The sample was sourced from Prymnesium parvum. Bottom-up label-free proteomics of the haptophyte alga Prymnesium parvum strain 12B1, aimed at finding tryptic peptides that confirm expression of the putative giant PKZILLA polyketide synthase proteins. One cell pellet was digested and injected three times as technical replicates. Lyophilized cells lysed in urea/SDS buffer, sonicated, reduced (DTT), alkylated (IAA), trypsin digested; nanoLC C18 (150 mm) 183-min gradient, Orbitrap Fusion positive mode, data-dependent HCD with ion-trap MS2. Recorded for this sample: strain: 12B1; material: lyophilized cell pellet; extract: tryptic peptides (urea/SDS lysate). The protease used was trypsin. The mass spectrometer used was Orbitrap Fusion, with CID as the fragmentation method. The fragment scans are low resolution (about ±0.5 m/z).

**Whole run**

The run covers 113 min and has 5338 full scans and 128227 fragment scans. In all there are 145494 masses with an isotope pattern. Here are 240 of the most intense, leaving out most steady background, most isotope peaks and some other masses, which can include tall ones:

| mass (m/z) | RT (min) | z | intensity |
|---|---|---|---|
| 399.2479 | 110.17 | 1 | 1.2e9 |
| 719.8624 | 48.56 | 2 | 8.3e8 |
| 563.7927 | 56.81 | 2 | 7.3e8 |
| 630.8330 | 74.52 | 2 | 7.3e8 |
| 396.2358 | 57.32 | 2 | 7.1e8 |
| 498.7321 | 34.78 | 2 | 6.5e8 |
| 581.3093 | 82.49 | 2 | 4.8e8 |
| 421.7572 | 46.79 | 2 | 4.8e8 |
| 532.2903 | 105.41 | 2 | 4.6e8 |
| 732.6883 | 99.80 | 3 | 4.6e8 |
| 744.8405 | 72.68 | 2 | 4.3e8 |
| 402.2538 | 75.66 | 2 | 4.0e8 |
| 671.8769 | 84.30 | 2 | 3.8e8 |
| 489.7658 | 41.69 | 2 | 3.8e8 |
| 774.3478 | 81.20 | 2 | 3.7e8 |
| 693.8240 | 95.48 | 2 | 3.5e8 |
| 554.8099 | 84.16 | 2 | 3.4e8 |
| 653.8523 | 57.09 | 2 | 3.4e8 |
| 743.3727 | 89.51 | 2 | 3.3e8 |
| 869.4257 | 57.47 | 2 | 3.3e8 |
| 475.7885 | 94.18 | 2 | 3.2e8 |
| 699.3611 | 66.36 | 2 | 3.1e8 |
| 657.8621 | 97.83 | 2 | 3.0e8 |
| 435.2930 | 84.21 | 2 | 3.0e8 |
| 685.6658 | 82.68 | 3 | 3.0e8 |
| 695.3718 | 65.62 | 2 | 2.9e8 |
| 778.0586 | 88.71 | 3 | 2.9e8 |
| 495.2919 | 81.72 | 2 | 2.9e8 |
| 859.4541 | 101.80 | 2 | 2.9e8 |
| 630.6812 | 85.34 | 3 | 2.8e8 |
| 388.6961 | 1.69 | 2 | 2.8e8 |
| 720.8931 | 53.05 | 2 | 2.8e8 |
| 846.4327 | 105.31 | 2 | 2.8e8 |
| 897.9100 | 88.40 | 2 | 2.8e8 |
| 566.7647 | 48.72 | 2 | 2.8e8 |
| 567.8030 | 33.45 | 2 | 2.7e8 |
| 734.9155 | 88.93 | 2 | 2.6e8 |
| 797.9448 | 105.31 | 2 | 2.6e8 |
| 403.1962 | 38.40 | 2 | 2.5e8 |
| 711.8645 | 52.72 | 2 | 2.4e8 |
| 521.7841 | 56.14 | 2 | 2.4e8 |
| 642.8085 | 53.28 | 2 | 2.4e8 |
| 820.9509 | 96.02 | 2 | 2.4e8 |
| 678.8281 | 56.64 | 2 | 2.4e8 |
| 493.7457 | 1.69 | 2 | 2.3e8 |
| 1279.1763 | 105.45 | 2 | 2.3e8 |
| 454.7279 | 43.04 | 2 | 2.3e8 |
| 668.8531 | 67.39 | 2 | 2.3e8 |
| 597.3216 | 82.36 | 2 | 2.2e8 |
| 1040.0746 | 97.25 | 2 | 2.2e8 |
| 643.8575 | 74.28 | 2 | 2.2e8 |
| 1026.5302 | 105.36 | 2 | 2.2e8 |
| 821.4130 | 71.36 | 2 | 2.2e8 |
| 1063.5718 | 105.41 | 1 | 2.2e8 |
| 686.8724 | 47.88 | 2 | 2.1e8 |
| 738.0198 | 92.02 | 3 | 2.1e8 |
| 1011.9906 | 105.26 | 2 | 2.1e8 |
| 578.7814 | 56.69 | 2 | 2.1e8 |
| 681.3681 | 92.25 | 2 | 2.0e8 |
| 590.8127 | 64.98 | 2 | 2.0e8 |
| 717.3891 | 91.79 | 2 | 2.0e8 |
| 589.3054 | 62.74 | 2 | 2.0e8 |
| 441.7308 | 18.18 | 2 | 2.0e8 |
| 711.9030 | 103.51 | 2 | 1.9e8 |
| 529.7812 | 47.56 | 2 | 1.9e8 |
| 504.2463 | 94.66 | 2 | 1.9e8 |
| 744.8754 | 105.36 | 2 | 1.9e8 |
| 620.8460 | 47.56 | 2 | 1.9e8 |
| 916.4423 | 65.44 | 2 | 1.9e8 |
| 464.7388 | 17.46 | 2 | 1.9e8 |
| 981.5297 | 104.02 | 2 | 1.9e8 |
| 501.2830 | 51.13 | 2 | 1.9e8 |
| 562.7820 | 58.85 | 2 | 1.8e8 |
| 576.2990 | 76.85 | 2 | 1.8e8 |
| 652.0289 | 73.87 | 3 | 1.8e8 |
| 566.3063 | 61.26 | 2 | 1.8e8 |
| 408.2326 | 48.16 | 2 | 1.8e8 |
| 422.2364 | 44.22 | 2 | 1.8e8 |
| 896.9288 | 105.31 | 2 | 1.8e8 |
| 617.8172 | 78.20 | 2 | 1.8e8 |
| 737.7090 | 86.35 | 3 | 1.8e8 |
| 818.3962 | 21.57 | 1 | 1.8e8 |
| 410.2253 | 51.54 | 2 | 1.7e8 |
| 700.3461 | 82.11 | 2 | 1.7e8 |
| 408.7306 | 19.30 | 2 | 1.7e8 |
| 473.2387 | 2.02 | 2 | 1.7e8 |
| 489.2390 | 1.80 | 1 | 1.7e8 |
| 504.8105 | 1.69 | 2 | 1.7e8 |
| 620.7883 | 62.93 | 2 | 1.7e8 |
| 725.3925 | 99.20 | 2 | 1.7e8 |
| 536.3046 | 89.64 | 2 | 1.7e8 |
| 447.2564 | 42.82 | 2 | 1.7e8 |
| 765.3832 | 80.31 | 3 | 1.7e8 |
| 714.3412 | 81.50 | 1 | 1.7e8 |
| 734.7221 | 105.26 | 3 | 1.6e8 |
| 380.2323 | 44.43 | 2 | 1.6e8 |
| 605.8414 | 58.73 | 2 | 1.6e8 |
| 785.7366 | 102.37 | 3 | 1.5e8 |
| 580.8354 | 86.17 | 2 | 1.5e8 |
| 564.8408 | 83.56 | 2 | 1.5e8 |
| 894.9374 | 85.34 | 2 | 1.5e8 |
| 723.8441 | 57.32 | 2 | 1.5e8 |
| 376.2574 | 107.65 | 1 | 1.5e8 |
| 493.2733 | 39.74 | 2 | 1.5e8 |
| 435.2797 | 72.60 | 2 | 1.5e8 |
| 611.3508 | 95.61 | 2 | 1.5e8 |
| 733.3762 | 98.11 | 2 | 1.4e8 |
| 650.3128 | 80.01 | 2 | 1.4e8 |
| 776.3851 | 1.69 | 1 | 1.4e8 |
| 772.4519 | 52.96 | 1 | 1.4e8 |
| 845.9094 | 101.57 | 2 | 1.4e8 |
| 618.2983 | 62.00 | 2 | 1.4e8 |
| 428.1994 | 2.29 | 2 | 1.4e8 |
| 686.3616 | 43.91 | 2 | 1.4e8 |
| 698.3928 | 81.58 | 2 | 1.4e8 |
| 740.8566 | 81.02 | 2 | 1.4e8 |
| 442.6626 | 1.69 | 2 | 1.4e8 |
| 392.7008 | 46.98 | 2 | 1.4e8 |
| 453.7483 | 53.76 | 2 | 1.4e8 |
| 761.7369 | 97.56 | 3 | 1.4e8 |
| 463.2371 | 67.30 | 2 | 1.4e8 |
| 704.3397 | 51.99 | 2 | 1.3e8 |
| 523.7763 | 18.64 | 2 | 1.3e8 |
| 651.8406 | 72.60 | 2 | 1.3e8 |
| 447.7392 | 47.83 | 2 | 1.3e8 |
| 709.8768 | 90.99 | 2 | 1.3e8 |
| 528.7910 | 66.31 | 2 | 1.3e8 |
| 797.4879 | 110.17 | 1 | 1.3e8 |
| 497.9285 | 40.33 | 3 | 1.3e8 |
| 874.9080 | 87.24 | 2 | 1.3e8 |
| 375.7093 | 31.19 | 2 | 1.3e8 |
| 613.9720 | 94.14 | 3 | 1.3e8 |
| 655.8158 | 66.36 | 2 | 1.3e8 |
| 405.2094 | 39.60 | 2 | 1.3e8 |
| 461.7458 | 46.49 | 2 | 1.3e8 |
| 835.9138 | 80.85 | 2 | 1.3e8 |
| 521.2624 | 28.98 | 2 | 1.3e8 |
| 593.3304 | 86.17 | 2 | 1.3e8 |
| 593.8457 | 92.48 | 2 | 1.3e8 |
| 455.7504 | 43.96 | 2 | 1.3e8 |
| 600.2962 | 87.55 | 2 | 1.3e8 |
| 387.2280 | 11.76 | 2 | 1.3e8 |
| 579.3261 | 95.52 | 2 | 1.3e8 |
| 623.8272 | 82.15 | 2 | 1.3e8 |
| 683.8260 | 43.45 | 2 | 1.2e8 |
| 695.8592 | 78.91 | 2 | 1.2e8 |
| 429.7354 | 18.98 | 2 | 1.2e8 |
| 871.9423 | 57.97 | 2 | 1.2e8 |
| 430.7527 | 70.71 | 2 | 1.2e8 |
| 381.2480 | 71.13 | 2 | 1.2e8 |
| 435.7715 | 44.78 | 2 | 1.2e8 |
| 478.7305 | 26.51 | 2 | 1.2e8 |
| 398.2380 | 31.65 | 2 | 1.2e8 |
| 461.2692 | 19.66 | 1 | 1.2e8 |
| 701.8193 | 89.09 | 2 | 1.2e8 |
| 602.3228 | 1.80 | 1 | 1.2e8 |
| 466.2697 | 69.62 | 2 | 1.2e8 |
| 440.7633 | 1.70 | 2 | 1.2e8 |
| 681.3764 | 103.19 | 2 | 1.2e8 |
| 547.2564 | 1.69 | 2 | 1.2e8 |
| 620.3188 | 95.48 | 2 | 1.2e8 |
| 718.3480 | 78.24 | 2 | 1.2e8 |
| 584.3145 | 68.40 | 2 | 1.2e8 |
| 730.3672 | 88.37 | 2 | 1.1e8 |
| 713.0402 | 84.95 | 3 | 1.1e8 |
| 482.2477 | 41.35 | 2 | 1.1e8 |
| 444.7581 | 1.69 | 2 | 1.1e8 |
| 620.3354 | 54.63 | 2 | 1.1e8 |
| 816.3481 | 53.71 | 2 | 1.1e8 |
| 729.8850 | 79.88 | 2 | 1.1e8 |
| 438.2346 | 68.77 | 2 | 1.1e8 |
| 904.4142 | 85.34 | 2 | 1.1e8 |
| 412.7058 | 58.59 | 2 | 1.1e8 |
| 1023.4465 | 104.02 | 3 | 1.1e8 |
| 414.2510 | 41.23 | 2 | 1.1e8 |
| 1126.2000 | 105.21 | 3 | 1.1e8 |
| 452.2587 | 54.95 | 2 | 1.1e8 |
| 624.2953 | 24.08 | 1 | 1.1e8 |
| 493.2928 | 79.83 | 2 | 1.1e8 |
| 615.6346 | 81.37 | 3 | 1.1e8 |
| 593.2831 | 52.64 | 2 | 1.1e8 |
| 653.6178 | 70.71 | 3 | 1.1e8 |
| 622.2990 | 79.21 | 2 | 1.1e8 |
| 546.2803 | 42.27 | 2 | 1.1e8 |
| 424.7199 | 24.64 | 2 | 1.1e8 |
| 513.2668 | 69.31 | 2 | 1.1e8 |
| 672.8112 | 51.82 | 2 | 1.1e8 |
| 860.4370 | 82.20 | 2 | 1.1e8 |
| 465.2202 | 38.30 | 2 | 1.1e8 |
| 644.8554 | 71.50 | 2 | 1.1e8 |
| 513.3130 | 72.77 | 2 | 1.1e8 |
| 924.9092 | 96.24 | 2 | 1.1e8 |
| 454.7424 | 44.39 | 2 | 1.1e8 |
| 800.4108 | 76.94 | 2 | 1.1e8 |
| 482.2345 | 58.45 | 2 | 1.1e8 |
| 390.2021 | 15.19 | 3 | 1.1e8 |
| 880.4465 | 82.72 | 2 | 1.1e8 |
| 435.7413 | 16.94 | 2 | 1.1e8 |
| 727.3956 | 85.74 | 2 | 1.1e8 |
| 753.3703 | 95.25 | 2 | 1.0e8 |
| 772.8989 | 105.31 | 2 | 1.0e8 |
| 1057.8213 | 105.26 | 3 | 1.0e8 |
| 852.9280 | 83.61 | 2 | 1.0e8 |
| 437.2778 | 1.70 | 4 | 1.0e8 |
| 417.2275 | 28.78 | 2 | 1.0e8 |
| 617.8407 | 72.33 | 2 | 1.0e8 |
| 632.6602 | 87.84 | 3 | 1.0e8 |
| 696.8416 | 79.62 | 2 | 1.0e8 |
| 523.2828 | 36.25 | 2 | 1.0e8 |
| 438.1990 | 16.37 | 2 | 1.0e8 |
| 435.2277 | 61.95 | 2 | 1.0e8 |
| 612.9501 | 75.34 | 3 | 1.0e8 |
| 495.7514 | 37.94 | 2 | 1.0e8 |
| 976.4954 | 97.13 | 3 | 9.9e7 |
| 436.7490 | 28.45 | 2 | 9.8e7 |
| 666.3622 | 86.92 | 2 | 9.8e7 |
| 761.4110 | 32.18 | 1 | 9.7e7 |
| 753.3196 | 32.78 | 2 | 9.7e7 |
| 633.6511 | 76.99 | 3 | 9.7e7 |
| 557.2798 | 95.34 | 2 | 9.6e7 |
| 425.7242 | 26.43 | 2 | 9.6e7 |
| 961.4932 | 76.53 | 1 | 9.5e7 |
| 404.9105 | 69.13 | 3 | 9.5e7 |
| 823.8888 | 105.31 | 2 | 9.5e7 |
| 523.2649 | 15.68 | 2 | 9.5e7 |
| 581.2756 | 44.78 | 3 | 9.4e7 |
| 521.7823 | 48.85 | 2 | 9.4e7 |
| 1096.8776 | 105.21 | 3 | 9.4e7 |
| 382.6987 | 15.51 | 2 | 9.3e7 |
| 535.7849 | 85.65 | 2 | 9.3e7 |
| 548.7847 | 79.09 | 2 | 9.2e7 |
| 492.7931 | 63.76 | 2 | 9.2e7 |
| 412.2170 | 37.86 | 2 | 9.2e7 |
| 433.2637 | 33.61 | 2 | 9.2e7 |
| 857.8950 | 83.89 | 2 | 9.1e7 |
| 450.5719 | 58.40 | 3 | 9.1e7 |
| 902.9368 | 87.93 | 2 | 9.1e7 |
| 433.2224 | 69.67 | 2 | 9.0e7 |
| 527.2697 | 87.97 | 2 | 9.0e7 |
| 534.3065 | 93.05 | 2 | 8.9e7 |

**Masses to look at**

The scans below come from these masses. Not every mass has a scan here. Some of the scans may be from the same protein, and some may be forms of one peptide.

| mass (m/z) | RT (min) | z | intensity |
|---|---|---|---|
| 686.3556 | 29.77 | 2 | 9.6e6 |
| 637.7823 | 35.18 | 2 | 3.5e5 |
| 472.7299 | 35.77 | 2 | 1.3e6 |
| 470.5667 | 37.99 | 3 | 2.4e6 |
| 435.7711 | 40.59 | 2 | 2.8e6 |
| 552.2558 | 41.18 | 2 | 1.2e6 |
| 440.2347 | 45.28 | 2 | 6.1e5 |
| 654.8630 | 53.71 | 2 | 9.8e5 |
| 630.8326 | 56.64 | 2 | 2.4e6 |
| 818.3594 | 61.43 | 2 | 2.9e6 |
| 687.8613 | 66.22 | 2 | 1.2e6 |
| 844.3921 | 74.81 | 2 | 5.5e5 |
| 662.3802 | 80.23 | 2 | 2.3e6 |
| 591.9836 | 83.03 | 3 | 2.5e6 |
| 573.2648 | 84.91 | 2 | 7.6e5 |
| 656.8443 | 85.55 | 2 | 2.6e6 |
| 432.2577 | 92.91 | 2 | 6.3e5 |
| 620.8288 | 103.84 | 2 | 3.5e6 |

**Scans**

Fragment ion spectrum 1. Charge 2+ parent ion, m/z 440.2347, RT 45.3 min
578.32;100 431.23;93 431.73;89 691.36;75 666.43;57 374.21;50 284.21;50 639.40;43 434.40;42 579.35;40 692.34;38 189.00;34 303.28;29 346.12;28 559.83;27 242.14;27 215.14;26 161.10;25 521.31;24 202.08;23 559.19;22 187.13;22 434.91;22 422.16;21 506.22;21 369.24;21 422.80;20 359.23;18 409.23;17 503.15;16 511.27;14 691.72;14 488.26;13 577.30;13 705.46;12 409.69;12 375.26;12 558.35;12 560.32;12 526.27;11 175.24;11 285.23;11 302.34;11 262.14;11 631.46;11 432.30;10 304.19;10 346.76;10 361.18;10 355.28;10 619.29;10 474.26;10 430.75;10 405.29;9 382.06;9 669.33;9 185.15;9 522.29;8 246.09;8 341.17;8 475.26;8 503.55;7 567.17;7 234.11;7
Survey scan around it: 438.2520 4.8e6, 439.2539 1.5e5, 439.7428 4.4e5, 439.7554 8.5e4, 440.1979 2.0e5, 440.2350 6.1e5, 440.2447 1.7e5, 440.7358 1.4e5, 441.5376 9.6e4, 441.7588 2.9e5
Ion assignments:
175.24	y1
246.09	y2
303.28	y3
374.21	y4
521.31	y5
578.32	y6
691.36	y7
189.00	b2
359.23	b4
506.22	b5
577.30	b6
284.21	b3-H2O
341.17	b4-H2O
488.26	b5-H2O
161.10	a2
431.23	p-H2O^2
375.26	y4+i
522.29	y5+i
579.35	y6+i
Ranked matches:
- TSLGFAGAR (99%)

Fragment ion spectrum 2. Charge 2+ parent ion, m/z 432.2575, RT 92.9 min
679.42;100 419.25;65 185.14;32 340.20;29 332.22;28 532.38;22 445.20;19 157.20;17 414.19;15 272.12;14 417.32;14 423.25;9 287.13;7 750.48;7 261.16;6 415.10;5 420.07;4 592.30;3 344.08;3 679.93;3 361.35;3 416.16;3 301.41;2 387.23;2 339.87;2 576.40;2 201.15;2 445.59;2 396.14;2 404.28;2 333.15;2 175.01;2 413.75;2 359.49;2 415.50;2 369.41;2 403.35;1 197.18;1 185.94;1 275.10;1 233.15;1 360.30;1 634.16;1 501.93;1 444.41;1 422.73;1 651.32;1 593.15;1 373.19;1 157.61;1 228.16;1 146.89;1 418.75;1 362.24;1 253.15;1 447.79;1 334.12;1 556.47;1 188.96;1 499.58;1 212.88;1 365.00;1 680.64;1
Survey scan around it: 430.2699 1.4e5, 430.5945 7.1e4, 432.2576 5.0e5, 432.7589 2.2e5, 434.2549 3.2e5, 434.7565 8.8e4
Ion assignments:
272.12	y2
419.25	y3
532.38	y4
679.42	y5
340.20	y5^2
750.48	y6
185.14	b2
332.22	b3
445.20	b4
592.30	b5
417.32	a4
157.20	a2 or y1-H2O
423.25	p-H2O^2
420.07	y3+i
593.15	b5+i
Ranked matches:
- LAFLFPR (99%)

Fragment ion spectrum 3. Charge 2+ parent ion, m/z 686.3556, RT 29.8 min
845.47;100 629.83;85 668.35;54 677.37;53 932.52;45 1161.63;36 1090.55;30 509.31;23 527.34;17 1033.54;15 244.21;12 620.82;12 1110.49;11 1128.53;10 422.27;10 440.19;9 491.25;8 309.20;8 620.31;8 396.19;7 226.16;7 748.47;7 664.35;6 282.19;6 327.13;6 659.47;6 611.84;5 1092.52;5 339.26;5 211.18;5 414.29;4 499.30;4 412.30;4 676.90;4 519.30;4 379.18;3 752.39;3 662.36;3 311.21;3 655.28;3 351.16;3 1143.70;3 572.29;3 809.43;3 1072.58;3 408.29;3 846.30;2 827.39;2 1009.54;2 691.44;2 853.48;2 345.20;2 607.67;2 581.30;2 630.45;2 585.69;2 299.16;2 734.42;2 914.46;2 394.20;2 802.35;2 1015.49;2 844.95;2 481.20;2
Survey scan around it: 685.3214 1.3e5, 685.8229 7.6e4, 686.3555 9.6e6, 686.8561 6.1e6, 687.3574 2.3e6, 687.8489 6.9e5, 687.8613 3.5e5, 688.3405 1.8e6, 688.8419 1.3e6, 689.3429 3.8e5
Ion assignments:
244.21	y2
345.20	y3
519.30	y5
620.31	y6
691.44	y7
748.47	y8
845.47	y9
932.52	y10
1033.54	y11
1090.55	y12
1161.63	y13
581.30	y13^2
629.83	y14^2
211.18	b2
282.19	b3
339.26	b4
440.19	b5
527.34	b6
752.39	b9
853.48	b10
1128.53	b13
226.16	y2-H2O
327.13	y3-H2O
827.39	y9-H2O
914.46	y10-H2O
1015.49	y11-H2O
1072.58	y12-H2O
1143.70	y13-H2O
620.82	y14-H2O^2
422.27	b5-H2O
509.31	b6-H2O
734.42	b9-H2O
1009.54	b12-H2O
1110.49	b13-H2O
311.21	a4
412.30	a5
499.30	a6
677.37	p-H2O^2
846.30	y9+i
Ranked matches:
- LPAGTSPGATSSTPK (99%)

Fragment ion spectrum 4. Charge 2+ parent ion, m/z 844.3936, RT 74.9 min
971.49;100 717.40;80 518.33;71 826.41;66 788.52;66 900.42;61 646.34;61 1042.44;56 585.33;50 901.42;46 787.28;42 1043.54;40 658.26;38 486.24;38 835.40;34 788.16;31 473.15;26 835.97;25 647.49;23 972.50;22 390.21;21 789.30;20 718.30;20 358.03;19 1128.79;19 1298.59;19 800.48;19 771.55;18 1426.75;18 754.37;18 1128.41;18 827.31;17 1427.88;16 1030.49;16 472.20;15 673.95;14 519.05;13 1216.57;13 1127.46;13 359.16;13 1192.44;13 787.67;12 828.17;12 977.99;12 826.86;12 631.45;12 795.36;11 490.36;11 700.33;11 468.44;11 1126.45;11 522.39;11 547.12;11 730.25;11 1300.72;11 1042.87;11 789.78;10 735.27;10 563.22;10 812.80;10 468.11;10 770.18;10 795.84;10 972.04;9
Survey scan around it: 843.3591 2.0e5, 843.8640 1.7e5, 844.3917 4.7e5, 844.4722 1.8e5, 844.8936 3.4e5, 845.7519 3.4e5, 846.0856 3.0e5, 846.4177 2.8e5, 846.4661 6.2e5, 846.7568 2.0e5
Ion assignments:
390.21	y3
518.33	y4
646.34	y5
717.40	y6
788.52	y7
1030.49	y9
1216.57	y11
472.20	b5
658.26	b7
787.28	b8
900.42	b9
971.49	b10
1042.44	b11
1298.59	b13
1426.75	b14
700.33	y6-NH3
835.40	p-H2O^2
647.49	y5+i
718.30	y6+i
1427.88	b14+i
Ranked matches:
- [+42.0106]-SAGDVDAEIAAQQQSR (99%)

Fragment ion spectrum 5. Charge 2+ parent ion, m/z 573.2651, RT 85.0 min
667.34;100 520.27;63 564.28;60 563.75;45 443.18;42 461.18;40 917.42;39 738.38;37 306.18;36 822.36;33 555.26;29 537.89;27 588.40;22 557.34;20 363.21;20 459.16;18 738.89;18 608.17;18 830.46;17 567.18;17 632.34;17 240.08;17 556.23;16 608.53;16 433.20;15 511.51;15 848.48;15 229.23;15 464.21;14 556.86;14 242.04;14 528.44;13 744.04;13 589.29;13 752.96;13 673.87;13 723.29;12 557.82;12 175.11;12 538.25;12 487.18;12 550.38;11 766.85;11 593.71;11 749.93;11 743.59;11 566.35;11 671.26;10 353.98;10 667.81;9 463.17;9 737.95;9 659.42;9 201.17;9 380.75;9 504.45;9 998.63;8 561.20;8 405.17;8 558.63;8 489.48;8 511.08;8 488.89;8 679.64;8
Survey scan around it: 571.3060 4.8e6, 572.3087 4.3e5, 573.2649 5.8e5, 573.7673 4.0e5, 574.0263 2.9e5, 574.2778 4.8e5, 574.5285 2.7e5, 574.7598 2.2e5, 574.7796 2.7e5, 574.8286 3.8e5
Ion assignments:
175.11	y1
306.18	y2
405.17	y3
520.27	y4
667.34	y5
830.46	y6
917.42	y7
229.23	b2
461.18	b4-H2O
723.29	b6-H2O
822.36	b7-H2O
201.17	a2
564.28	p-H2O^2
Ranked matches:
- EVSYFDVMR (99%)

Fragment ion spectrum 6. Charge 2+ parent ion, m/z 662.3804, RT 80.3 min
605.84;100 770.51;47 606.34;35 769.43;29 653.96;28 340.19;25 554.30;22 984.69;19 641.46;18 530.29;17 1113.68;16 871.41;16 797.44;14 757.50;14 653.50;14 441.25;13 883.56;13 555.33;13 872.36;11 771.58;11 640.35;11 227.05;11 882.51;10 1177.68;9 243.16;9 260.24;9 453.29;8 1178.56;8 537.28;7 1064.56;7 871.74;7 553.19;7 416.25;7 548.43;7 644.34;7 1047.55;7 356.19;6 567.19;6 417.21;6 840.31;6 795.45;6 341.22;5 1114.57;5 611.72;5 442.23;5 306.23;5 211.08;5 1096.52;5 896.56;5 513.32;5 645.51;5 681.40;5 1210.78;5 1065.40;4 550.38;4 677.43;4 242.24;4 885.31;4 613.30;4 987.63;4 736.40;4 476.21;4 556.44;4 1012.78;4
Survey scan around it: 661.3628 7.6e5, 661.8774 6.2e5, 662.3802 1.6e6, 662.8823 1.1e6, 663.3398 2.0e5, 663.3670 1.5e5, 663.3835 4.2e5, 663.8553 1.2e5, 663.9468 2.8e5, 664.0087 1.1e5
Ion assignments:
260.24	y2
416.25	y4
530.29	y5
757.50	y7
871.41	y8
984.69	y9
1113.68	y10
1210.78	y11
605.84	y11^2
211.08	b2
340.19	b3
453.29	b4
567.19	b5
1064.56	b10
1177.68	b11
242.24	y2-H2O
243.16	y2-NH3
513.32	y5-NH3
640.35	y6-H2O
641.46	y6-NH3
550.38	b5-NH3
1047.55	b10-NH3
653.50	p-H2O^2
1065.40	b10+i
1114.57	y10+i
1178.56	b11+i
Ranked matches:
- IPELNVQNGVLK (99%)

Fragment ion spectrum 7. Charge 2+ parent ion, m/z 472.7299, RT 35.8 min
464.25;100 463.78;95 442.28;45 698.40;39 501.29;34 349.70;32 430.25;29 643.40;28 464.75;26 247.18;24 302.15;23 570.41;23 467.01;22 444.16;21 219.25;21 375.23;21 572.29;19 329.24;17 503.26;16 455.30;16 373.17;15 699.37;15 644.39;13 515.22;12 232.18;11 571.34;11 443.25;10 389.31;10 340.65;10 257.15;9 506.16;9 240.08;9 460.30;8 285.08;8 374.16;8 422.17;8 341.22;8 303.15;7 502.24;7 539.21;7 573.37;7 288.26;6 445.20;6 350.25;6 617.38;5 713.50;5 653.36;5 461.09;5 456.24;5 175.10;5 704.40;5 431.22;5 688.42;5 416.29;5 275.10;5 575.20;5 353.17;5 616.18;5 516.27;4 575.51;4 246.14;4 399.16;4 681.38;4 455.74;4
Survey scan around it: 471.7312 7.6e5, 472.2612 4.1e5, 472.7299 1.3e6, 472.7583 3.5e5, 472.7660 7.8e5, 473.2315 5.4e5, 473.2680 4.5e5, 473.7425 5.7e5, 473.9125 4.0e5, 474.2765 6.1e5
Ion assignments:
175.10	y1
232.18	y2
329.24	y3
430.25	y4
501.29	y5
572.29	y6
643.40	y7
302.15	b2
373.17	b3
444.16	b4
515.22	b5
463.78	p-H2O^2
431.22	y4+i
445.20	b4+i
502.24	y5+i
516.27	b5+i
573.37	y6+i
644.39	y7+i
Ranked matches:
- WDAAATPGR (99%)

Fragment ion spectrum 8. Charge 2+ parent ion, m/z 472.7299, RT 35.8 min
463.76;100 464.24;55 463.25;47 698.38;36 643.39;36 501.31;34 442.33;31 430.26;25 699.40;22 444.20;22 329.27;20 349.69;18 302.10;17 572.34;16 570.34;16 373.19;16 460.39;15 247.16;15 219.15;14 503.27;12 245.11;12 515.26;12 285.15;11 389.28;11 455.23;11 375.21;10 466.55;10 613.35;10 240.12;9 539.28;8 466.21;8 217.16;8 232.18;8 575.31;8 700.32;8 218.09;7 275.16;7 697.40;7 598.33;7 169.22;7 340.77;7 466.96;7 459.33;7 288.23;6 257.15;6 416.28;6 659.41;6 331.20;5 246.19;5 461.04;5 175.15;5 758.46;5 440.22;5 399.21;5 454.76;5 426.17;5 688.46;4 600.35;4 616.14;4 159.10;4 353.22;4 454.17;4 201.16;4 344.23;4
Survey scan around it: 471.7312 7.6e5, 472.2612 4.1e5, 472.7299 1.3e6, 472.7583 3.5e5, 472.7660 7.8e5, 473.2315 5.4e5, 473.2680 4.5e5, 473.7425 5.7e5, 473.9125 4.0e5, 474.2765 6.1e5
Same precursor as scan 7 and at about the same time. The peaks in common include that scan's b5, y1, y2, y3, y4, y5, y6 and y7.
Ion assignments:
175.15	y1
232.18	y2
329.27	y3
430.26	y4
501.31	y5
572.34	y6
643.39	y7
758.46	y8
302.10	b2
373.19	b3
444.20	b4
515.26	b5
426.17	b4-H2O
598.33	b6-H2O
463.76	p-H2O^2
Ranked matches:
- WDAAATPGR (99%)

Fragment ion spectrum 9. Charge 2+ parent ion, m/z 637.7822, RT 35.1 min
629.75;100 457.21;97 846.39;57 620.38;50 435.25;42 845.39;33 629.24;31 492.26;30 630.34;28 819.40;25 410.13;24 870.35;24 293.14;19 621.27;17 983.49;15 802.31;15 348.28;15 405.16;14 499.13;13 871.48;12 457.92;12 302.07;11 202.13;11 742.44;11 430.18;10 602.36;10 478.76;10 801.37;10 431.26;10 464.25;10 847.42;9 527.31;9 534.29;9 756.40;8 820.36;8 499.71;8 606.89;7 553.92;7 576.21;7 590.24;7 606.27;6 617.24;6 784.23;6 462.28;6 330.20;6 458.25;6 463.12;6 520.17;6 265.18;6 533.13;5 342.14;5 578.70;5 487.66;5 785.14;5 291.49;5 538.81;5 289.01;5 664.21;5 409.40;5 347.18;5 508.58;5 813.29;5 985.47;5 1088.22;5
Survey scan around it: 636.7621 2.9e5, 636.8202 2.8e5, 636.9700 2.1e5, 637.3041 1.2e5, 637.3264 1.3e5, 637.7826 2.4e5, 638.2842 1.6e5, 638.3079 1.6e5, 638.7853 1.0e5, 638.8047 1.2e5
Ion assignments:
347.18	y3
462.28	y4
533.13	y5
845.39	y8
302.07	b2
430.18	b3
527.31	b4
742.44	b6
813.29	b7
330.20	y3-NH3
499.13	a4
629.24	p-H2O^2
629.75	p-NH3^2
Ranked matches:
- WDQPSQADEAK (90%)

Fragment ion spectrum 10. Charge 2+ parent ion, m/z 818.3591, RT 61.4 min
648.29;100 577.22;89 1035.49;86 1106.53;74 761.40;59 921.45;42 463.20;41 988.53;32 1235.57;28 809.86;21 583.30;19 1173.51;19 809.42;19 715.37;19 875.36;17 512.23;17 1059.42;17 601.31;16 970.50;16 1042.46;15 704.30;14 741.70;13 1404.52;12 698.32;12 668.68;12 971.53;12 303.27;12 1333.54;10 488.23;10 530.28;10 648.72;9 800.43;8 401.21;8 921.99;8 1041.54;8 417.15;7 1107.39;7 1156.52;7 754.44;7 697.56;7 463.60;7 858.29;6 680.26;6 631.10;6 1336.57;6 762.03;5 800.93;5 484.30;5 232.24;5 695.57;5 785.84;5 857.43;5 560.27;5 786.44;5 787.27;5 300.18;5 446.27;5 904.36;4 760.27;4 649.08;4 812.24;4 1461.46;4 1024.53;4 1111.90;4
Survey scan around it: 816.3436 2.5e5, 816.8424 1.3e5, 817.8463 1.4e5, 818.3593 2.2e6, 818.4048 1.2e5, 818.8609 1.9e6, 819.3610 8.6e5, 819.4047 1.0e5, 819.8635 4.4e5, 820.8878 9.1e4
Ion assignments:
232.24	y2
303.27	y3
463.20	y4
577.22	y5
648.29	y6
761.40	y7
921.45	y8
1035.49	y9
1106.53	y10
1235.57	y11
1336.57	y12
668.68	y12^2
704.30	y13^2
762.03	y14^2
300.18	b3
401.21	b4
530.28	b5
601.31	b6
715.37	b7
875.36	b8
988.53	b9
1059.42	b10
1173.51	b11
1333.54	b12
1404.52	b13
446.27	y4-NH3
560.27	y5-NH3
904.36	y8-NH3
512.23	b5-H2O
583.30	b6-H2O
698.32	b7-NH3
857.43	b8-H2O
858.29	b8-NH3
970.50	b9-H2O
1041.54	b10-H2O
1042.46	b10-NH3
1156.52	b11-NH3
809.42	p-H2O^2
971.53	b9-H2O+i
1107.39	y10+i
Ranked matches:
- LDATEANC[+57.0215]IANC[+57.0215]AGR (99%)

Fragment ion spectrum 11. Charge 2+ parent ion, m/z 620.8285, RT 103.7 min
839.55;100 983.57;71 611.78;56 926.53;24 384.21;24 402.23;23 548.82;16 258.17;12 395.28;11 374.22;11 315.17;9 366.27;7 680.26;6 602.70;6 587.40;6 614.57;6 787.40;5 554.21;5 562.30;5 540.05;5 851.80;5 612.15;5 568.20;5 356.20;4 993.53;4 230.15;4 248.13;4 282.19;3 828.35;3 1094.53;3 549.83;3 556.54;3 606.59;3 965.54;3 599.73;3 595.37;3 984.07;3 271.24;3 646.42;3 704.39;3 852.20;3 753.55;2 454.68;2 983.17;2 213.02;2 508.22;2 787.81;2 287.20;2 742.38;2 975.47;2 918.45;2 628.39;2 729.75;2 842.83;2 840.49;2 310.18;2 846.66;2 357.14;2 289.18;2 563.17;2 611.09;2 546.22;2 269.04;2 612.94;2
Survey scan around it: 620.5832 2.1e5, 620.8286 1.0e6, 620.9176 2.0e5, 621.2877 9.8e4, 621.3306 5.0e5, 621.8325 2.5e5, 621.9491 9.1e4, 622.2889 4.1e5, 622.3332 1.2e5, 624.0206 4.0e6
Ion assignments:
248.13	y2
395.28	y3
595.37	y5
742.38	y6
839.55	y7
926.53	y8
983.57	y9
548.82	y10^2
258.17	b3
315.17	b4
402.23	b5
646.42	b7
993.53	b10
1094.53	b11
384.21	b5-H2O
628.39	b7-H2O
975.47	b10-H2O
287.20	a4
374.22	a5
611.78	p-H2O^2
840.49	y7+i
Ranked matches:
- SGIGSPFSLFTK (99%)

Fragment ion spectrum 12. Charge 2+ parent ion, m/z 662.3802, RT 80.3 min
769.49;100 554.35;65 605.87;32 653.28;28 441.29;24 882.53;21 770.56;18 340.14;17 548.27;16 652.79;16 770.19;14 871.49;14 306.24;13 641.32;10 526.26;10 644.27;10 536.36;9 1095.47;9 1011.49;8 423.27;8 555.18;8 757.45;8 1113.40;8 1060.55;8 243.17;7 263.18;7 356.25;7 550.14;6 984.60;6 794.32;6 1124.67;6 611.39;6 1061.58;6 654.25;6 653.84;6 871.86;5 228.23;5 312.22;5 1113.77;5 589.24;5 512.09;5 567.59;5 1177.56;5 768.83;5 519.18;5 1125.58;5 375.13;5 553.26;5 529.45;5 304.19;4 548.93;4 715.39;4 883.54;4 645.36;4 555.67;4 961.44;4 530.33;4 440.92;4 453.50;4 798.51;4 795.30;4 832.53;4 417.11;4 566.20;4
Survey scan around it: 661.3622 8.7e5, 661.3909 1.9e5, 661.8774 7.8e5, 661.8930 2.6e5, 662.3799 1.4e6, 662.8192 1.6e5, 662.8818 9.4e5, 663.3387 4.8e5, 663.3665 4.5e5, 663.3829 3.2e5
The same precursor as scan 6 and at about the same time. The peaks in common include scan 6's b3, b11, y7, y8, y9, y10 and y11^2.
Ion assignments:
757.45	y7
871.49	y8
984.60	y9
1113.40	y10
605.87	y11^2
340.14	b3
794.32	b7
1177.56	b11
243.17	y2-NH3
641.32	y6-NH3
1095.47	y10-H2O
548.27	y10-H2O^2
550.14	b5-NH3
312.22	a3
653.28	p-H2O^2
795.30	b7+i
Ranked matches:
- IPELNVQNGVLK (99%)

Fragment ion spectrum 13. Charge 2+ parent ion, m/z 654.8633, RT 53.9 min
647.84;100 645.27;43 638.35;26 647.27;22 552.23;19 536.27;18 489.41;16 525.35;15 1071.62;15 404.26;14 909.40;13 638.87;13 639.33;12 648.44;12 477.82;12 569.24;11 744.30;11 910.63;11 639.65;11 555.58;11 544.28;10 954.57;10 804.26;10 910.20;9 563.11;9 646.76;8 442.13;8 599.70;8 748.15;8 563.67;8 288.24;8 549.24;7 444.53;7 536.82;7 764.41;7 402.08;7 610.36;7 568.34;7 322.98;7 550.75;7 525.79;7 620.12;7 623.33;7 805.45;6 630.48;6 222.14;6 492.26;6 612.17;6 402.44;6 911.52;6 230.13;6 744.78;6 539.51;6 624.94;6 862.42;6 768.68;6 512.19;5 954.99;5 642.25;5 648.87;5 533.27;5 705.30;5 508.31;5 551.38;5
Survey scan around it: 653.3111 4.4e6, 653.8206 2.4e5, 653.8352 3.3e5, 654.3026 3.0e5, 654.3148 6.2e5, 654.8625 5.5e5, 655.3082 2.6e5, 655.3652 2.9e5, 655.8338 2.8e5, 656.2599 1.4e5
Ion assignments: nothing assigned
Ranked matches: unassigned

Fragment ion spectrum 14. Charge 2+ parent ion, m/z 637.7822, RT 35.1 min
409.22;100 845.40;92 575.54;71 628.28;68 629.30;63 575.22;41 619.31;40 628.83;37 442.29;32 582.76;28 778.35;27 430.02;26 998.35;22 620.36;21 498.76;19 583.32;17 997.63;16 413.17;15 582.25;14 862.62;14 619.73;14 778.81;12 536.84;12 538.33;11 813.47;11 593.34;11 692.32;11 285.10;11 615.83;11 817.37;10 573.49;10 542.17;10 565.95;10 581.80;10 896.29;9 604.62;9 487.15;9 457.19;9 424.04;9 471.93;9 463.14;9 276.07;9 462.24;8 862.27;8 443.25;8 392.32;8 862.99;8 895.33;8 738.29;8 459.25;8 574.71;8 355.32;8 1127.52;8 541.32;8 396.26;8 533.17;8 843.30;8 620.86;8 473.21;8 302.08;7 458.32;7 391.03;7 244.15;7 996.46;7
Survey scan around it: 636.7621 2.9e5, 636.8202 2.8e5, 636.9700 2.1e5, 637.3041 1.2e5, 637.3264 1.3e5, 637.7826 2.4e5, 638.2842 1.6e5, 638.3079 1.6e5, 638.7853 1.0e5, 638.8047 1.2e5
The same precursor as scan 9 and at about the same time. Shared peaks include scan 9's b2, b3, b7, y4, y5 and y8.
Ion assignments:
462.24	y4
533.17	y5
845.40	y8
487.15	y9^2
302.08	b2
430.02	b3
813.47	b7
413.17	b3-NH3
628.83	p-H2O^2
Ranked matches:
- WDQPSQADEAK (90%)

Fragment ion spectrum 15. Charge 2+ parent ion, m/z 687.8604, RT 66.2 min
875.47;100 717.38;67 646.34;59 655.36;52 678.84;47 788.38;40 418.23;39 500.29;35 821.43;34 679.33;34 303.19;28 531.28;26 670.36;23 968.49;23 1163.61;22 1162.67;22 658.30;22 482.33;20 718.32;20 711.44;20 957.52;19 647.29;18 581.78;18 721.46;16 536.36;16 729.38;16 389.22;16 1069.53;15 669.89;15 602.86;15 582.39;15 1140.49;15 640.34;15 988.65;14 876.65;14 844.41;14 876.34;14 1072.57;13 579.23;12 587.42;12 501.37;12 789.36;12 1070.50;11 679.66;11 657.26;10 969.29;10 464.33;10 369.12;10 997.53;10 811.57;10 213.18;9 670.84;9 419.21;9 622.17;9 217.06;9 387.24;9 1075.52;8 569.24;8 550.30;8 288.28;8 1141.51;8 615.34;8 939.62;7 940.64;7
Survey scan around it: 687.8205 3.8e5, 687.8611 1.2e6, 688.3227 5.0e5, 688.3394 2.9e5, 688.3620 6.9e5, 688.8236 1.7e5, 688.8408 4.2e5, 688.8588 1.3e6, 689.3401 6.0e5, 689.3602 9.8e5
Ion assignments:
303.19	y2
418.23	y3
531.28	y4
646.34	y5
717.38	y6
788.38	y7
875.47	y8
988.65	y9
1075.52	y10
1162.67	y11
581.78	y11^2
213.18	b2
387.24	b4
500.29	b5
587.42	b6
658.30	b7
729.38	b8
844.41	b9
957.52	b10
1072.57	b11
482.33	b5-H2O
569.24	b6-H2O
640.34	b7-H2O
711.44	b8-H2O
939.62	b10-H2O
678.84	p-H2O^2
419.21	y3+i
501.37	b5+i
647.29	y5+i
718.32	y6+i
789.36	y7+i
876.34	y8+i
Ranked matches:
- VISSLSAADIDQR (99%)

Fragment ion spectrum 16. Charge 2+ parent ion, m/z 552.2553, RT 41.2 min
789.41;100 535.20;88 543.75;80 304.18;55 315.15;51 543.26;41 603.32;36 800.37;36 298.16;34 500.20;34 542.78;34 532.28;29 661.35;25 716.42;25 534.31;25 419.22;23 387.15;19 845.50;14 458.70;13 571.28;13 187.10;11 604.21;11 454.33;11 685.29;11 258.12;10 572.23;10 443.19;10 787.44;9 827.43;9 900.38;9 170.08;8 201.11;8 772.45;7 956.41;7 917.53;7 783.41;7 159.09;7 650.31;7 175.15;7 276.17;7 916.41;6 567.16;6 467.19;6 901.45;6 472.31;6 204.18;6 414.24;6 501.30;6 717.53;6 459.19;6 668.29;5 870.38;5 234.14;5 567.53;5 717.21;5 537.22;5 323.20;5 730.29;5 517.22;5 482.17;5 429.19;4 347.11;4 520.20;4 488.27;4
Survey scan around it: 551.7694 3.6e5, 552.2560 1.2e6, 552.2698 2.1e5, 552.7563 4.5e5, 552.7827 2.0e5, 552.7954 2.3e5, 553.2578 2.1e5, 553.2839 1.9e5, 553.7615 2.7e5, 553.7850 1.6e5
Ion assignments:
175.15	y1
304.18	y2
419.22	y3
532.28	y4
661.35	y5
789.41	y6
917.53	y7
459.19	y7^2
315.15	b2
443.19	b3
685.29	b5
800.37	b6
900.38	y7-NH3
298.16	b2-NH3
668.29	b5-NH3
783.41	b6-NH3
543.75	p-H2O^2
Ranked matches:
- WQQEIDER (99%)

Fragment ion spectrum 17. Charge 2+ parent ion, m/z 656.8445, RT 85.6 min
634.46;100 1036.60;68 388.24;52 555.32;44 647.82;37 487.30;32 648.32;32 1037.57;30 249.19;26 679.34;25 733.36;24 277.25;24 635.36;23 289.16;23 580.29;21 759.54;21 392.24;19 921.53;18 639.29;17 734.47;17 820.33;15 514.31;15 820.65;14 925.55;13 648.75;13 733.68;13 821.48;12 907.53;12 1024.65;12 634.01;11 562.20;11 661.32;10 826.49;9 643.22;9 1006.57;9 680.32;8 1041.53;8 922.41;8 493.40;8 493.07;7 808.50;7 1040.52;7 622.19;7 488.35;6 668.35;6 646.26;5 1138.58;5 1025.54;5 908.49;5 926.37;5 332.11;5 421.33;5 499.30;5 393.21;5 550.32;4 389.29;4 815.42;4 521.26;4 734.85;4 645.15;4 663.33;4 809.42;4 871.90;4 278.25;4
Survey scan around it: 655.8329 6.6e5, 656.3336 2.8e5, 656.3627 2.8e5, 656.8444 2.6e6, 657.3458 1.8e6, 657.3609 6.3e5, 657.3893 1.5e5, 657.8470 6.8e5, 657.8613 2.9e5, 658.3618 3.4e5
Ion assignments:
289.16	y2
388.24	y3
487.30	y4
634.46	y5
733.36	y6
921.53	y8
1036.60	y9
277.25	b2
392.24	b3
580.29	b5
679.34	b6
826.49	b7
925.55	b8
1024.65	b9
1138.58	b10
562.20	b5-H2O
661.32	b6-H2O
808.50	b7-H2O
907.53	b8-H2O
1006.57	b9-H2O
249.19	a2
647.82	p-H2O^2
389.29	y3+i
393.21	b3+i
488.35	y4+i
635.36	y5+i
680.32	b6+i
922.41	y8+i
926.37	b8+i
1025.54	b9+i
1037.57	y9+i
Ranked matches:
- YLDTSVFVVNR (99%)

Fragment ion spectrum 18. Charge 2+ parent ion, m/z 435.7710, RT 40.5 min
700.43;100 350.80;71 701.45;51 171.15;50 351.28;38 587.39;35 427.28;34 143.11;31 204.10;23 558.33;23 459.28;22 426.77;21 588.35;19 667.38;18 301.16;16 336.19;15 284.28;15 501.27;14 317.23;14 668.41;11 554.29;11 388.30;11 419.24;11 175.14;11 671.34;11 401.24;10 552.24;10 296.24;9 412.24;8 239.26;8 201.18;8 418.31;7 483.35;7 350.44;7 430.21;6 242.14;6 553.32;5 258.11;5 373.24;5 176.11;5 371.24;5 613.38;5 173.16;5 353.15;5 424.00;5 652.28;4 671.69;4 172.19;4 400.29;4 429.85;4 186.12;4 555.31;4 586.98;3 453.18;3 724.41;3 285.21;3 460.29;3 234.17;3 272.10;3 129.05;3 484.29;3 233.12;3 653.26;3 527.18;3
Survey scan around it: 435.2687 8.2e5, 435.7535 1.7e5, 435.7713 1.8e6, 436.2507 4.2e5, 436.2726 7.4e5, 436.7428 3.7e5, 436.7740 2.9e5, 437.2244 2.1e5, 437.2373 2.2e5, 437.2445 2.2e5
Ion assignments:
204.10	y2
317.23	y3
388.30	y4
459.28	y5
587.39	y6
700.43	y7
350.80	y7^2
400.29	y8^2
171.15	b2
284.28	b3
412.24	b4
483.35	b5
554.29	b6
667.38	b7
724.41	b8
186.12	y2-H2O
371.24	y4-NH3
143.11	a2
426.77	p-H2O^2
460.29	y5+i
484.29	b5+i
555.31	b6+i
701.45	y7+i
Ranked matches:
- AVIQAAIGK (99%)

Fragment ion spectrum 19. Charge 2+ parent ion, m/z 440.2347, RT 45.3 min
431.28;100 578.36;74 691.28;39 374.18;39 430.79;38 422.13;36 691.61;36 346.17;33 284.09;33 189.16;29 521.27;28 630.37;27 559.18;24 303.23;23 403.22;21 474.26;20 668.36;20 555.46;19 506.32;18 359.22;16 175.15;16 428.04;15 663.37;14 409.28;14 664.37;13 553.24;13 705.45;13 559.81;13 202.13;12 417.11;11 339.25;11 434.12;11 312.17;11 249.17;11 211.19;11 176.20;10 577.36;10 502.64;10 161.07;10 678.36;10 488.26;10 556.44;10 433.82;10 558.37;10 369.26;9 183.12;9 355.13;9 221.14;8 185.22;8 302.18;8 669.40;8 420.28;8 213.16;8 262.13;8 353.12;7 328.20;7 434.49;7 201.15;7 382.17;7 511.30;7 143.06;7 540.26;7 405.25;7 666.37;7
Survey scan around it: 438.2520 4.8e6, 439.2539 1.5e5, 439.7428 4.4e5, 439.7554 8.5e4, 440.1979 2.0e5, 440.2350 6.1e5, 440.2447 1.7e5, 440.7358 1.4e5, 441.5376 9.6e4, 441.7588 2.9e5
Same precursor as scan 1 and at about the same time. Recurring here: scan 1's b5, b6, y1, y3, y4, y5, y6 and y7.
Ion assignments:
175.15	y1
303.23	y3
374.18	y4
521.27	y5
578.36	y6
691.28	y7
346.17	y7^2
189.16	b2
302.18	b3
359.22	b4
506.32	b5
577.36	b6
705.45	b8
488.26	b5-H2O
161.07	a2
431.28	p-H2O^2
Ranked matches:
- TSLGFAGAR (99%)

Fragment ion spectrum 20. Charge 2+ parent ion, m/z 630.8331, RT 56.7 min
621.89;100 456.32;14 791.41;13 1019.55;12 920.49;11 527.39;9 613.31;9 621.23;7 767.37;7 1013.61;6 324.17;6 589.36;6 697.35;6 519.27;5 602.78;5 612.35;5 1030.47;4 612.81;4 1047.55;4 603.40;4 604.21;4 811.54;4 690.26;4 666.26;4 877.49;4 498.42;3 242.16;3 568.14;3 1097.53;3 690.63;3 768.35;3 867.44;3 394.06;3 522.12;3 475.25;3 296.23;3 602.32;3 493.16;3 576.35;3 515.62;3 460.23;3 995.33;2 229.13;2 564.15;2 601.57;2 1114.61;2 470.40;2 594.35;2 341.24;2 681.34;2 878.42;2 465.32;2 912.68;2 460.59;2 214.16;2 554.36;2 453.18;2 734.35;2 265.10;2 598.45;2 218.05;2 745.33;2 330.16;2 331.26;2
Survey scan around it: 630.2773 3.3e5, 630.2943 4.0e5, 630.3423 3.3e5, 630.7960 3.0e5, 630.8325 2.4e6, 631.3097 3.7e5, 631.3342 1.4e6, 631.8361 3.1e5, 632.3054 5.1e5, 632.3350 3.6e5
Ion assignments:
331.26	y3
460.23	y4
589.36	y5
791.41	y7
920.49	y8
1019.55	y9
242.16	b2
341.24	b3
470.40	b4
324.17	b3-NH3
453.18	b4-NH3
554.36	b5-NH3
1097.53	b10-NH3
214.16	a2
621.89	p-H2O^2
Ranked matches:
- QLVETTEELAK (99%)

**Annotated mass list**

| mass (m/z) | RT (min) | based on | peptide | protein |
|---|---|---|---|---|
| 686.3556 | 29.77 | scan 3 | LPAGTSPGATSSTPK | Uncharacterized protein (A0AB34JSF3) |
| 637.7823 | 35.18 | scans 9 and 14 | WDQPSQADEAK | TOG domain-containing protein (A0AB34JNA8) |
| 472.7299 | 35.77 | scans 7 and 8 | WDAAATPGR | TOG domain-containing protein (A0AB34JNA8) |
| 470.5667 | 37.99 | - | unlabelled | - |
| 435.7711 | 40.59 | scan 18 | AVIQAAIGK | Mitochondrial import inner membrane translocase subunit (A0AB34K468) |
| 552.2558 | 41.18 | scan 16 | WQQEIDER | TOG domain-containing protein (A0AB34JNA8) |
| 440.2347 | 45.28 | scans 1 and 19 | TSLGFAGAR | Aminoglycoside phosphotransferase domain-containing protein (A0AB34IB15) |
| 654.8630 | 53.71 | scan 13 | unlabelled | - |
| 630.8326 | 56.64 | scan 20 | QLVETTEELAK | TOG domain-containing protein (A0AB34JNA8) |
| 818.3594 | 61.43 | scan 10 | LDATEANC[+57.0215]IANC[+57.0215]AGR | Mitochondrial import inner membrane translocase subunit (A0AB34K468) |
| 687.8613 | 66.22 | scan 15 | VISSLSAADIDQR | TOG domain-containing protein (A0AB34JNA8) |
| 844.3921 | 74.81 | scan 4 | [+42.0106]-SAGDVDAEIAAQQQSR | TOG domain-containing protein (A0AB34JNA8) |
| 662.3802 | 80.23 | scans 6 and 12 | IPELNVQNGVLK | TOG domain-containing protein (A0AB34JNA8) |
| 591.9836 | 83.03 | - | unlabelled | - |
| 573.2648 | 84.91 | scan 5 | EVSYFDVMR | Aminoglycoside phosphotransferase domain-containing protein (A0AB34IB15) |
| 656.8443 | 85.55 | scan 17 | YLDTSVFVVNR | Mitochondrial import inner membrane translocase subunit (A0AB34K468) |
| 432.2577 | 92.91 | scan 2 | LAFLFPR | Aminoglycoside phosphotransferase domain-containing protein (A0AB34IB15) |
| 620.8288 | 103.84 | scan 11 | SGIGSPFSLFTK | Uncharacterized protein (A0AB34JSF3) |

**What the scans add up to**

- Scans 1, 2, 5 and 19: 3 peptides of Aminoglycoside phosphotransferase domain-containing protein (AB1Y20_017221, A0AB34IB15). These scans cover residues 45-51, 113-121 and 365-373 of its 425 residues.
- Scans 3 and 11: 2 peptides of Uncharacterized protein (AB1Y20_020005, A0AB34JSF3). These scans cover residues 19-33 and 36-47 of its 143 residues.
- Scans 4, 6, 7, 8, 9, 12, 14, 15, 16 and 20: 7 peptides of TOG domain-containing protein (AB1Y20_017393, A0AB34JNA8). These scans cover residues 2-17, 163-173, 336-344, 501-508, 949-959, 992-1004 and 1256-1267 of its 1422 residues.
- Scans 10, 17 and 18: 3 peptides of Mitochondrial import inner membrane translocase subunit (AB1Y20_009533, A0AB34K468). These scans cover residues 24-32 and 49-74 of its 82 residues.